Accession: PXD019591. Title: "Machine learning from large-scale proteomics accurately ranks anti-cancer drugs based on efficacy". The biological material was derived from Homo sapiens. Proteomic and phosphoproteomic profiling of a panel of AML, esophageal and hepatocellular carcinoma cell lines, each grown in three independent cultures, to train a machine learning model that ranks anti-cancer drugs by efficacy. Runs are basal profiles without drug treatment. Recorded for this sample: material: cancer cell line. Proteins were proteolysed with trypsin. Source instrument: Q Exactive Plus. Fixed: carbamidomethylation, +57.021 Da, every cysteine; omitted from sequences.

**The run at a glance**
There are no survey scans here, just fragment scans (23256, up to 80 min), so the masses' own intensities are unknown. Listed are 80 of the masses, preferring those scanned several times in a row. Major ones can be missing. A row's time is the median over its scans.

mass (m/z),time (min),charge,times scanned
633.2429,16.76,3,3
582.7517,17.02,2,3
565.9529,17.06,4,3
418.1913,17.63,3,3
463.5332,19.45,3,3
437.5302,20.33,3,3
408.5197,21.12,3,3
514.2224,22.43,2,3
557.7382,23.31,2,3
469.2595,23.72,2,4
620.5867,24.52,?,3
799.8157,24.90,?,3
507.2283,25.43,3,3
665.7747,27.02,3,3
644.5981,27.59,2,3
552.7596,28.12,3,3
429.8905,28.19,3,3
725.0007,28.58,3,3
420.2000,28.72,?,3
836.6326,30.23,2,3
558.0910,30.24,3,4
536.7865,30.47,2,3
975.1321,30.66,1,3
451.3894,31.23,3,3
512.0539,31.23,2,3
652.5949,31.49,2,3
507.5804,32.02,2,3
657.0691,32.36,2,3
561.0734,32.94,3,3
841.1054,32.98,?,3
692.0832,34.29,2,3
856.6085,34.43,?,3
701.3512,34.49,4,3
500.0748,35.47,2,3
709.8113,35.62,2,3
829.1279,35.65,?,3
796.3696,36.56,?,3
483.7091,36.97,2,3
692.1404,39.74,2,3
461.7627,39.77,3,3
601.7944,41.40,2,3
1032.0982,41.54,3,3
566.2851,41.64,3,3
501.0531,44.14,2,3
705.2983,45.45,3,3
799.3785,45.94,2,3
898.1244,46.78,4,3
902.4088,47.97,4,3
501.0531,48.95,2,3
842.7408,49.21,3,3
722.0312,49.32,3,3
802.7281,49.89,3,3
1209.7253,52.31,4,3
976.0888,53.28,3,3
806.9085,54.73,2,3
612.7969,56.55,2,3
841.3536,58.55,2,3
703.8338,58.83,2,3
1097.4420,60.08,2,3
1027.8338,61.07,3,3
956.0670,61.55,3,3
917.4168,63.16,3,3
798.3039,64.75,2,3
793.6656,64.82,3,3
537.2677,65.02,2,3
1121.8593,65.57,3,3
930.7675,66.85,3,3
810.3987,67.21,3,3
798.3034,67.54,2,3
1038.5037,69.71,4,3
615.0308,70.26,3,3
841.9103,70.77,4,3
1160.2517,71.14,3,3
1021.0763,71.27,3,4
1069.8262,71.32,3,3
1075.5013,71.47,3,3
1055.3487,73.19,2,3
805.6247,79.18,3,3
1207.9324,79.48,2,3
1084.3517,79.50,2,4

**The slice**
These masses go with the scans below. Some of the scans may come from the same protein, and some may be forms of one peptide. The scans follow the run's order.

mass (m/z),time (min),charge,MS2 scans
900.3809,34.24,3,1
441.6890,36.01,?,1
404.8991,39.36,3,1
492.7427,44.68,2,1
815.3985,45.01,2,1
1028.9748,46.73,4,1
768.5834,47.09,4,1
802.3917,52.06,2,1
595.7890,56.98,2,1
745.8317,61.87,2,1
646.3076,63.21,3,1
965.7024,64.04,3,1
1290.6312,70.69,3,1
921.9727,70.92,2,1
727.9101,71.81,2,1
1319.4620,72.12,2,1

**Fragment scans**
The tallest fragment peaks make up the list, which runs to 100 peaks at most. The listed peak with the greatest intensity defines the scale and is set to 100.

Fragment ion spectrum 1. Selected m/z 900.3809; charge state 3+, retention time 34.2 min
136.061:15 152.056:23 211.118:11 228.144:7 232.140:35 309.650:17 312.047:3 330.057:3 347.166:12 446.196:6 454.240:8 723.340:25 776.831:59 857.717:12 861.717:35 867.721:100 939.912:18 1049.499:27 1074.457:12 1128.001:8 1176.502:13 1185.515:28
Interpreted peaks:
- y2 +GR, 232.140
- y3 +D, 347.166
- y5^2+ +RD, 309.650
- y8^2+ +TGD, 446.196
- y15^2+, 776.831
- b2 +AR, 228.144
- b4 +PE, 454.240
- b7 +PGD, 723.340
- y19-98^2+, 939.912
- y22-98^2+, 1074.457
- b2-17, 211.118
- b11-98, 1049.499
- b23-98^2+, 1128.001
- b24-98^2+, 1185.515
- precursor-98^3+, 867.721
ID: ARPEPGDGLSS[+79.9663]PAGGSYETGDRDDGR (prob. 0.85)
Source protein: Myocyte-specific enhancer factor 2D (MEF2D, Q14814)

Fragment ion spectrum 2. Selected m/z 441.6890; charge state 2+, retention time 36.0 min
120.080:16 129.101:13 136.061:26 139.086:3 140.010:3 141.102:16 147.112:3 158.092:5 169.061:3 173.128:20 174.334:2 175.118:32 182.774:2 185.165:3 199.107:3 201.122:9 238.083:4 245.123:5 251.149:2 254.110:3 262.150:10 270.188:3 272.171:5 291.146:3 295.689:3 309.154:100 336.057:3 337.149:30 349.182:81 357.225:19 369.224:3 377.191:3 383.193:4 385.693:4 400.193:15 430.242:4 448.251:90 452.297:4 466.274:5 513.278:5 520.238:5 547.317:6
Interpreted peaks:
- y1 +R, 175.118
- y2 +S, 262.150
- y3 +S, 349.182
- y4 +V, 448.251
- y5 +V, 547.317
- b2 +[-17.0265]-QG, 169.061
- b3 +S[+79.9663], 336.057
- y1-17, 158.092
- y2-17, 245.123
- y4-18, 430.242
- b3-98, 238.083
- b4-98, 337.149
ID: [-17.0265]-QGS[+79.9663]VVSSR (prob. 0.99)
Source protein: FERM domain-containing protein 8 (FRMD8, Q9BZ67)

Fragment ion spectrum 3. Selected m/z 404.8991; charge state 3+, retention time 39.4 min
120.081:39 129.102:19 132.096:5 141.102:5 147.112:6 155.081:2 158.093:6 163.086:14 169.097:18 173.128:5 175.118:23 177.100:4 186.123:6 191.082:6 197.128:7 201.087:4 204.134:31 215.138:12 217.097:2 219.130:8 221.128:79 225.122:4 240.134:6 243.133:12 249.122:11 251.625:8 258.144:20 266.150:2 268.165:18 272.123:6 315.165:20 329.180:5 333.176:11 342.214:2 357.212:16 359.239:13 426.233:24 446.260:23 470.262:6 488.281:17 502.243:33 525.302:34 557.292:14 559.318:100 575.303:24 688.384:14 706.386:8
Interpreted peaks:
- y1 +K, 147.112
- y2 +G, 204.134
- y3 +E, 333.176
- y4 +L, 446.260
- y5 +E, 575.303
- y6 +L, 688.384
- b2 +KE, 258.144
- b4 +PA, 426.233
- b5 +V, 525.302
- y1-18, 129.102
- y2-18, 186.123
- y3-18, 315.165
- y5-18, 557.292
- b2-18, 240.134
- b3-18^2+, 169.097
- PAV internal, 268.165
ID: KEPAVLELEGK (prob. 0.99)
Source protein: Adenylyl cyclase-associated protein 1 (CAP1, Q01518)

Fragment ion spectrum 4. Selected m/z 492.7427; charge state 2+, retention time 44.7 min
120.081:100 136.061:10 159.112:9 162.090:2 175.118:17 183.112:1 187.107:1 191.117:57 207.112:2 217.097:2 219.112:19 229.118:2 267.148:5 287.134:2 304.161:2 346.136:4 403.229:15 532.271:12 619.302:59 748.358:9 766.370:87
Interpreted peaks:
- y1 +R, 175.118
- y2 +E, 304.161
- y3 +V, 403.229
- y4 +E, 532.271
- y5 +S, 619.302
- y6 +F, 766.370
- b2 +AF, 219.112
- y2-17, 287.134
- y6-18, 748.358
- a2, 191.117
- EV internal, 229.118
- immonium F, 120.081
ID: AFFSEVER (prob. 0.99)
Source protein: Proliferation-associated protein 2G4 (PA2G4, Q9UQ80)

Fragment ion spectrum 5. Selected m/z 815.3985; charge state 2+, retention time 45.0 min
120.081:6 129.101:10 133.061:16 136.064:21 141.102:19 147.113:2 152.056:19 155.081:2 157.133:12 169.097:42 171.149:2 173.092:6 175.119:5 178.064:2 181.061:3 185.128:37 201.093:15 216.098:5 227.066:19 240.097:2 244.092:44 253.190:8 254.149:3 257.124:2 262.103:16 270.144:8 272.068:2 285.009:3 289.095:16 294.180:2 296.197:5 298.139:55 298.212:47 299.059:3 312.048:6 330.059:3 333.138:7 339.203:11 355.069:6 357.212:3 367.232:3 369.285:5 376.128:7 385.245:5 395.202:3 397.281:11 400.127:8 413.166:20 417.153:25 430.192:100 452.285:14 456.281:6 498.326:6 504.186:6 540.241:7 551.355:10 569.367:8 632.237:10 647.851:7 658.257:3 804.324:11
Interpreted peaks:
- y1 +N, 133.061
- y2 +E, 262.103
- y3 +A, 333.138
- y4 +P, 430.192
- b2 +AL, 185.128
- b3 +L, 298.212
- b4 +V, 397.281
- b5 +T, 498.326
- b6 +A, 569.367
- y2-18, 244.092
- y4-17, 413.166
- y5-18, 540.241
- b6-18, 551.355
- a2, 157.133
- a4, 369.285
- PA-28 internal, 141.102
- TA-18 internal, 155.081
- PA internal, 169.097
- TA internal, 173.092
- SQ internal, 216.098
- QQ internal, 257.124
- QC internal, 289.095
- PAE internal, 298.139
- SQC internal, 376.128
- LVTA internal, 385.245
- QCQ internal, 417.153
- SQCQ internal, 504.186
ID: ALLVTASQCQQPAEN (prob. 0.99)
Source protein: Adenylyl cyclase-associated protein 1 (CAP1, Q01518)

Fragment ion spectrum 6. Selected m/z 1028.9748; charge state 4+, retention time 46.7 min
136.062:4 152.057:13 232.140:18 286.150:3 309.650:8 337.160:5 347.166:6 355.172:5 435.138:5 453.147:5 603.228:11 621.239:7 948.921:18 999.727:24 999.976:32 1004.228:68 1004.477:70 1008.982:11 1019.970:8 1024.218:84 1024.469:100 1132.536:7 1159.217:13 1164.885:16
Against scan 1, this peptide measures about 1413.75 Da heavier. The peaks in common include that scan's y2, y3 and y5^2+.
Interpreted peaks:
- y2 +GR, 232.140
- y3 +D, 347.166
- y5^2+ +RD, 309.650
- y19^2+, 948.921
- y34^3+, 1132.536
- y35^3+ +P, 1164.885
- b2 +ER, 286.150
- b3 +S[+79.9663], 453.147
- b5 +PA, 621.239
- b3-98, 355.172
- b3-18, 435.138
- b5-18, 603.228
- precursor-98^4+, 1004.477
- precursor-18^4+, 1024.469
ID: ERS[+79.9663]PAPPPPAVFPAARPEPGDGLSSPAGGSYETGDRDDGR (prob. 0.60)
Source protein: Myocyte-specific enhancer factor 2D (MEF2D, Q14814), if the peptide is right

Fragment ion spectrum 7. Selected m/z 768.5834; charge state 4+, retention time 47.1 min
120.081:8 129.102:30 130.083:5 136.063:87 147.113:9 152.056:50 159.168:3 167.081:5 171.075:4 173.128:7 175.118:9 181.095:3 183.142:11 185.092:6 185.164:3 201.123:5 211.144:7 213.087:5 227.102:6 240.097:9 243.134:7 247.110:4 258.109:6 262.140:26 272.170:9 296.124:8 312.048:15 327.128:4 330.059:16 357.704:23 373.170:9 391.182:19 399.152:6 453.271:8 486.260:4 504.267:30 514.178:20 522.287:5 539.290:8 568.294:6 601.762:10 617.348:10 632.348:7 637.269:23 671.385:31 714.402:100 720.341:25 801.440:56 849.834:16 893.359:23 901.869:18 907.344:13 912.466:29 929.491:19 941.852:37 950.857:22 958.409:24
Interpreted peaks:
- y1 +K, 147.113
- y2 +D, 262.140
- y3 +E, 391.182
- y4 +L, 504.267
- y5 +L, 617.348
- y6 +P, 714.402
- y6^2+, 357.704
- y7 +S, 801.440
- y8 +Q, 929.491
- b2^2+ +KK, 129.102
- b6, 632.348
- b15^2+, 849.834
- b16^2+ +D, 907.344
- b17^2+ +S, 950.857
- y3-18, 373.170
- y4-18, 486.260
- y8-17, 912.466
- b11-98^2+, 601.762
- b17-98^2+, 901.869
- b17-18^2+, 941.852
- b18-98^2+, 958.409
- SP-18 internal, 167.081
- SL-28 internal, 173.128
- SP internal, 185.092
- SL internal, 201.123
- PL internal, 211.144
- PD internal, 213.087
- PE internal, 227.102
- EQ-18 internal, 240.097
- LE internal, 243.134
- EQ internal, 258.109
- EPDG internal, 399.152
- PLLE internal, 453.271
- PDGED internal, 514.178
- PLLED internal, 568.294
- immonium F, 120.081
ID: KKGFNGCDS[+79.9663]PEPDGEDSLEQSPLLEDK (prob. 0.99)
Source protein: Myocyte-specific enhancer factor 2D (MEF2D, Q14814)

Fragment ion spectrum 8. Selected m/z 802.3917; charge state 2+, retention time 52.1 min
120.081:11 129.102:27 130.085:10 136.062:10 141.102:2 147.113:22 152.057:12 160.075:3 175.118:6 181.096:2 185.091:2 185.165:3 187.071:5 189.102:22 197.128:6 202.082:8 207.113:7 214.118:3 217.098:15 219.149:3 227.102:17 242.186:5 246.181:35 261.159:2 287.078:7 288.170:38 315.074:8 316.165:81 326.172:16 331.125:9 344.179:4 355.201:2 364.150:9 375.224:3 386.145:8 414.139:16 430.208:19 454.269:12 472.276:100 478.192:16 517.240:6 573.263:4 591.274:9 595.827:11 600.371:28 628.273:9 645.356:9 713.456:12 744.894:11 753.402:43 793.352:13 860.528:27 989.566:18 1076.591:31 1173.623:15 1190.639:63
Interpreted peaks:
- y1 +K, 147.113
- y2 +V, 246.181
- y3 +E, 375.224
- y4 +P, 472.276
- y5 +K, 600.371
- y6 +L, 713.456
- y7 +F, 860.528
- y8 +E, 989.566
- y9 +S, 1076.591
- y10 +N, 1190.639
- y10^2+, 595.827
- y11^2+ +V, 645.356
- b2 +S[+79.9663]F, 315.074
- b3 +V, 414.139
- y1-18, 129.102
- y1-17, 130.085
- y4-18, 454.269
- y10-17, 1173.623
- b2-98, 217.098
- b3-98, 316.165
- b4-98, 430.208
- b5-98, 517.240
- b7-98, 793.352
- a2, 287.078
- a3, 386.145
- precursor-98^2+, 753.402
- NS internal, 202.082
- VN internal, 214.118
- PE internal, 227.102
- LK internal, 242.186
- FL internal, 261.159
- PEV internal, 326.172
- NSE internal, 331.125
- SEF internal, 364.150
- NSEF internal, 478.192
- immonium F, 120.081
ID: S[+79.9663]FVNSEFLKPEVK (prob. 0.99)
Source protein: Isoform Beta-II of Protein kinase C beta type (PRKCB, P05771-2)

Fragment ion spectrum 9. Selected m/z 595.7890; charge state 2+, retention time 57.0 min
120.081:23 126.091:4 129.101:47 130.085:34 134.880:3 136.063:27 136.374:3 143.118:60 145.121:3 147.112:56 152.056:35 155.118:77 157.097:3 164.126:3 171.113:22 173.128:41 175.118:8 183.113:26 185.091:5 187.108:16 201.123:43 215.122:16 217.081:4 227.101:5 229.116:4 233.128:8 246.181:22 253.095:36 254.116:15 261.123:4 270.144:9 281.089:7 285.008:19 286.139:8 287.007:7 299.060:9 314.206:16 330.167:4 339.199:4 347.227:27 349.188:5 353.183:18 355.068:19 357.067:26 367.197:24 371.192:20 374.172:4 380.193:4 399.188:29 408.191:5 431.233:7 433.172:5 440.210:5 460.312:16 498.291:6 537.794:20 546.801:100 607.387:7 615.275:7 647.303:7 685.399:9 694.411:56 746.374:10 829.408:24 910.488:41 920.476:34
Interpreted peaks:
- y1 +K, 147.112
- y2 +V, 246.181
- y3 +T, 347.227
- y4 +L, 460.312
- y6 +SF, 694.411
- y8 +SE, 910.488
- b2 +S[+79.9663]I, 281.089
- y1-18, 129.101
- y1-17, 130.085
- y6-17^2+, 339.199
- b2-98, 183.113
- b3-98, 270.144
- b4-98, 399.188
- b7-98, 746.374
- a2, 253.095
- precursor-98^2+, 546.801
- LTV internal, 314.206
- ISE internal, 330.167
- immonium F, 120.081
ID: S[+79.9663]ISESFLTVK (prob. 0.99)
Source protein: Protein phosphatase Slingshot homolog 2 (SSH2, Q76I76)

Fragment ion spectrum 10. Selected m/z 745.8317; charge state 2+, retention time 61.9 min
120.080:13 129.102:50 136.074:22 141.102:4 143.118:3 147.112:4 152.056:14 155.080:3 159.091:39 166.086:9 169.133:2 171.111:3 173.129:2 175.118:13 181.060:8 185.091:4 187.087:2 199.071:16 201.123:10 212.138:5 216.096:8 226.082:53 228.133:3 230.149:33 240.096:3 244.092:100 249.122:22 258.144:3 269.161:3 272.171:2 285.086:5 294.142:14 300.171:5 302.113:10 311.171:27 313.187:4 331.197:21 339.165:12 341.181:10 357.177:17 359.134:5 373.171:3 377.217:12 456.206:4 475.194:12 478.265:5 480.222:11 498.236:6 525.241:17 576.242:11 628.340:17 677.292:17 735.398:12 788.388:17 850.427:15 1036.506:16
Interpreted peaks:
- y1 +F, 166.086
- y3 +KT[+79.9663], 475.194
- y4 +T, 576.242
- y5 +T, 677.292
- b2 +EN, 244.092
- b3 +I, 357.177
- y2-98, 249.122
- y3-98, 377.217
- y4-98, 478.265
- y7-98, 735.398
- y8-98, 850.427
- y9-98, 1036.506
- b2-18, 226.082
- b3-18, 339.165
- b4-18, 525.241
- a2, 216.096
- VT-28 internal, 173.129
- VT internal, 201.123
- TK-18 internal, 212.138
- NI internal, 228.133
- TK internal, 230.149
- GVT internal, 258.144
- IW internal, 300.171
- WD internal, 302.113
- TTK-18 internal, 313.187
- TTK internal, 331.197
- WDG internal, 359.134
- DGVT internal, 373.171
- immonium F, 120.080
- immonium W, 159.091
ID: ENIWDGVTTKT[+79.9663]F (prob. 0.99)
Source protein: Isoform Beta-II of Protein kinase C beta type (PRKCB, P05771-2) (or a close relative)

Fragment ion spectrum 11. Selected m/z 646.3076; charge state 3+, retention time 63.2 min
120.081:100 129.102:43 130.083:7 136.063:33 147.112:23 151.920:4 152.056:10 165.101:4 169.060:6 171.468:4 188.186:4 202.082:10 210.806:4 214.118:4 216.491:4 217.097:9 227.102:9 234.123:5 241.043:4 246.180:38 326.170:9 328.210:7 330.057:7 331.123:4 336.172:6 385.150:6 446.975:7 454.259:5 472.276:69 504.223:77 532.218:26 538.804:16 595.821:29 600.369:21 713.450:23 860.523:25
Against scan 8, this peptide measures about 333.13 Da heavier. Recurring here: that scan's y1, y2, y4, y5, y6, y7 and y10^2+.
Interpreted peaks:
- y1 +K, 147.112
- y2 +V, 246.180
- y4 +PE, 472.276
- y5 +K, 600.369
- y6 +L, 713.450
- y7 +F, 860.523
- y9^2+ +SE, 538.804
- y10^2+ +N, 595.821
- y1-18, 129.102
- y4-18, 454.259
- b2-18, 169.060
- NS internal, 202.082
- VN internal, 214.118
- PE internal, 227.102
- PEV internal, 326.170
- NSE internal, 331.123
- immonium F, 120.081
ID: EGFS[+79.9663]FVNSEFLKPEVK (prob. 0.99)
Source protein: Isoform Beta-II of Protein kinase C beta type (PRKCB, P05771-2)

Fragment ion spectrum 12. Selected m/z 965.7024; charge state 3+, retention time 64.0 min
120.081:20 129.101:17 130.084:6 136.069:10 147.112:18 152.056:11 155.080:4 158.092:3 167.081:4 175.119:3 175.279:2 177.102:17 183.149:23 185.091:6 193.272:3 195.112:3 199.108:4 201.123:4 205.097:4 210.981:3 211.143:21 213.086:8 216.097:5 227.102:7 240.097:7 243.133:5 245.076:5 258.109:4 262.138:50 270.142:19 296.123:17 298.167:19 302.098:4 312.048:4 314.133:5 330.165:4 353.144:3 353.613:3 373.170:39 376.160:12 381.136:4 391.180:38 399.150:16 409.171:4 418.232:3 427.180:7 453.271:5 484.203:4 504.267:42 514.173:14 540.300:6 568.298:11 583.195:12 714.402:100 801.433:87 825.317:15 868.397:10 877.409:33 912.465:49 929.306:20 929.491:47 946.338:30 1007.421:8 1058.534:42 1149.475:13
Against scan 7, this peptide measures about 176.22 Da lighter. Recurring here: scan 7's y1, y2, y3, y4, y6, y7 and y8.
Interpreted peaks:
- y1 +K, 147.112
- y2 +D, 262.138
- y3 +E, 391.180
- y4 +L, 504.267
- y6 +PL, 714.402
- y7 +S, 801.433
- y8 +Q, 929.491
- y9 +E, 1058.534
- b2 +GF, 205.097
- b4 +NG, 376.160
- y1-18, 129.101
- y1-17, 130.084
- y3-18, 373.170
- y8-17, 912.465
- y16-98^2+, 877.409
- b9-98, 946.338
- a2, 177.102
- SP-18 internal, 167.081
- PL-28 internal, 183.149
- SP internal, 185.091
- PE-28 internal, 199.108
- PL internal, 211.143
- PD internal, 213.086
- QS internal, 216.097
- PE internal, 227.102
- EQ-18 internal, 240.097
- LE internal, 243.133
- ED internal, 245.076
- EQ internal, 258.109
- DGE internal, 302.098
- EPDG internal, 399.150
- PLLE internal, 453.271
- PDGED internal, 514.173
- PLLED internal, 568.298
- immonium F, 120.081
ID: GFNGCDS[+79.9663]PEPDGEDS[+79.9663]LEQSPLLEDK (prob. 0.90)
Source protein: Myocyte-specific enhancer factor 2D (MEF2D, Q14814)

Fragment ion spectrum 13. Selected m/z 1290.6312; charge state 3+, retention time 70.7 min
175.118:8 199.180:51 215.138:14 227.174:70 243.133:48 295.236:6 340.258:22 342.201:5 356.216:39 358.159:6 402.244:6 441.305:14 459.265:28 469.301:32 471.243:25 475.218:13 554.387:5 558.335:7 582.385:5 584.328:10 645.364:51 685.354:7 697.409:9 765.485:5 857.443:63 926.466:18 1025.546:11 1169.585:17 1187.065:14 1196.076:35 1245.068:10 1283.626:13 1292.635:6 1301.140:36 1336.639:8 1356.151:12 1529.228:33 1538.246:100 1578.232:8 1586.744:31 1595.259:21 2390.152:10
Interpreted peaks:
- y1 +R, 175.118
- y4 +GGL, 402.244
- y5 +G, 459.265
- y6 +V, 558.335
- y7 +S, 645.364
- y9 +PD, 857.443
- y25^2+, 1245.068
- b2 +LI, 227.174
- b3 +L, 340.258
- b4 +E, 469.301
- b5 +L, 582.385
- b6 +D, 697.409
- y10-98, 926.466
- y13-98, 1169.585
- y14-98, 1283.626
- y25-98^2+, 1196.076
- y27-98^2+, 1301.140
- y31-98^2+, 1538.246
- y31-18^2+, 1578.232
- a2, 199.180
- a4, 441.305
- a5, 554.387
- LE-28 internal, 215.138
- LE internal, 243.133
- ILE internal, 356.216
- ELD internal, 358.159
- LELD internal, 471.243
- PTFE internal, 475.218
- PTFEPI internal, 685.354
ID: LILELDPTFEPIPTHMNALGSQANGSVS[+79.9663]PDSVGGGLR (prob. 0.90)
Source protein: Tensin-3 (TNS3, Q68CZ2)

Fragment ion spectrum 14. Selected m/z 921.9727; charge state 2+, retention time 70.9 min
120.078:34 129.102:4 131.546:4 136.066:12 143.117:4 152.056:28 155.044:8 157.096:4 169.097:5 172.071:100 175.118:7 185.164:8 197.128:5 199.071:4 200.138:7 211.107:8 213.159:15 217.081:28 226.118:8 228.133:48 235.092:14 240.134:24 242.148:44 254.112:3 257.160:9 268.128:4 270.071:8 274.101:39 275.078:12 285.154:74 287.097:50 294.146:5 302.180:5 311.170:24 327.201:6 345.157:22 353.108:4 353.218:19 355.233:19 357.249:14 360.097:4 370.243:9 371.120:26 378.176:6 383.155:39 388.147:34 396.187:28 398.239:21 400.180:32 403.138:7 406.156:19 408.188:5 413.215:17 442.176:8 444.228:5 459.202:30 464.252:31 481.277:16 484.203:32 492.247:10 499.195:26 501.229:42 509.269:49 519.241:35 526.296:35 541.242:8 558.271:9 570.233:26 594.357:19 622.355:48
Interpreted peaks:
- y2 +DT, 235.092
- y4 +NG, 406.156
- y5 +L, 519.241
- b2 +GN, 172.071
- b3 +L, 285.154
- b4 +Q, 413.215
- b5 +L, 526.296
- y2-18, 217.081
- y3-18, 274.101
- y4-18, 388.147
- y5-18, 501.229
- b2-17, 155.044
- b3-17, 268.128
- b4-17, 396.187
- b5-17, 509.269
- b6-17, 622.355
- a3, 257.160
- VL-28 internal, 185.164
- NL-28 internal, 200.138
- VL internal, 213.159
- NL internal, 228.133
- LQ internal, 242.148
- NC internal, 275.078
- NGD internal, 287.097
- VLN internal, 327.201
- CLA internal, 345.157
- LQL internal, 355.233
- AVLN internal, 398.239
- LNGD internal, 400.180
- QNC internal, 403.138
- CLAV internal, 444.228
- NCLA internal, 459.202
ID: GNLQLLQNCLAVLNGDT (prob. 0.90)
Source protein: Sorting nexin-6 (SNX6, Q9UNH7)

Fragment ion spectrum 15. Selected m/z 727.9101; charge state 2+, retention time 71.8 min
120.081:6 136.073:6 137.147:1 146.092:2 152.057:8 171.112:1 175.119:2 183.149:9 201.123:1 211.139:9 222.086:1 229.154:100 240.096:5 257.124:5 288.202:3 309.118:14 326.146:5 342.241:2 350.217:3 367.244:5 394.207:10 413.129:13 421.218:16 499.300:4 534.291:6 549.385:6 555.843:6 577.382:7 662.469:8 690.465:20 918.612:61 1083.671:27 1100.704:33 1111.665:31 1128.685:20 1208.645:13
Interpreted peaks:
- y2 +PL, 229.154
- y3 +I, 342.241
- y8, 918.612
- b2 +QQ, 257.124
- y10-98, 1100.704
- b2-17, 240.096
- b3-98, 326.146
- b10-98, 1128.685
- b10-18, 1208.645
- PLR internal, 367.244
- PLRPI internal, 577.382
- PLRPII internal, 690.465
ID: QQS[+79.9663]LPLRPIIPL (prob. 0.90)
Source protein: TBC1 domain family member 22B (TBC1D22B, Q9NU19)

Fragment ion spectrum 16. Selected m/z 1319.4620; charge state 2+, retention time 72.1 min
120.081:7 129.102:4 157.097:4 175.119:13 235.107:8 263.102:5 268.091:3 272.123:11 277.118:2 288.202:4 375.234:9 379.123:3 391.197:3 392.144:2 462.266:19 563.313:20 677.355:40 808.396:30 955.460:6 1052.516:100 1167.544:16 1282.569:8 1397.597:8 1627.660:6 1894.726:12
Interpreted peaks:
- y1 +R, 175.119
- y2 +L, 288.202
- y3 +S, 375.234
- y4 +S, 462.266
- y5 +T, 563.313
- y6 +N, 677.355
- y7 +M, 808.396
- y8 +F, 955.460
- y9 +P, 1052.516
- y10 +D, 1167.544
- y11 +D, 1282.569
- y12 +D, 1397.597
- y14 +DD, 1627.660
- b2 +GV, 157.097
- b3 +D, 272.123
- a2, 129.102
- DF-28 internal, 235.107
- DF internal, 263.102
- FE internal, 277.118
- DFE internal, 392.144
- immonium F, 120.081
ID: GVDFES[+79.9663]S[+79.9663]EDDDDDPFMNTSSLR (prob. 0.99)
Source protein: Double-strand break repair protein MRE11 (MRE11, P49959)

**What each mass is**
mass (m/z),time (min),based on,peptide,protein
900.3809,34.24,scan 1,ARPEPGDGLSS[+79.9663]PAGGSYETGDRDDGR,MEF2D
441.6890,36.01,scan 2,[-17.0265]-QGS[+79.9663]VVSSR,FRMD8
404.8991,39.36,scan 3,KEPAVLELEGK,CAP1
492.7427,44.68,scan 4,AFFSEVER,PA2G4
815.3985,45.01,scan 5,ALLVTASQCQQPAEN,CAP1
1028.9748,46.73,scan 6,ERS[+79.9663]PAPPPPAVFPAARPEPGDGLSSPAGGSYETGDRDDGR (uncertain),"MEF2D, if the peptide is right"
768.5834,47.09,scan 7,KKGFNGCDS[+79.9663]PEPDGEDSLEQSPLLEDK,MEF2D
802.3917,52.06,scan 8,S[+79.9663]FVNSEFLKPEVK,PRKCB
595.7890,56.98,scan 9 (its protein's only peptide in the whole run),S[+79.9663]ISESFLTVK,SSH2 (rests on one peptide)
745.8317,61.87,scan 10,ENIWDGVTTKT[+79.9663]F,PRKCB (or a close relative)
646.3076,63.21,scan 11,EGFS[+79.9663]FVNSEFLKPEVK,PRKCB
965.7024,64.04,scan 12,GFNGCDS[+79.9663]PEPDGEDS[+79.9663]LEQSPLLEDK,MEF2D
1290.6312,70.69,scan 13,LILELDPTFEPIPTHMNALGSQANGSVS[+79.9663]PDSVGGGLR,TNS3
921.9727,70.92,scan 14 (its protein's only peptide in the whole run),GNLQLLQNCLAVLNGDT,SNX6 (rests on one peptide)
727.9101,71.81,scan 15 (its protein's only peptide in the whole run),QQS[+79.9663]LPLRPIIPL,TBC1D22B (rests on one peptide)
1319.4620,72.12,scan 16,GVDFES[+79.9663]S[+79.9663]EDDDDDPFMNTSSLR,MRE11

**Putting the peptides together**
- Scans 1, 7 and 12: 3 peptides of Myocyte-specific enhancer factor 2D (MEF2D, Q14814). These scans cover residues 90-116 and 462-487 of its 521 residues. Scan 6 may belong here too.
- Scans 3 and 5: 2 peptides of Adenylyl cyclase-associated protein 1 (CAP1, Q01518). These scans cover residues 85-99 and 317-327 of its 475 residues.
- Scans 8, 10 and 11: 3 peptides of Isoform Beta-II of Protein kinase C beta type (PRKCB, P05771-2). These scans cover residues 490-501 and 657-672 of its 673 residues. 1 of the peptides could also come from a close relative.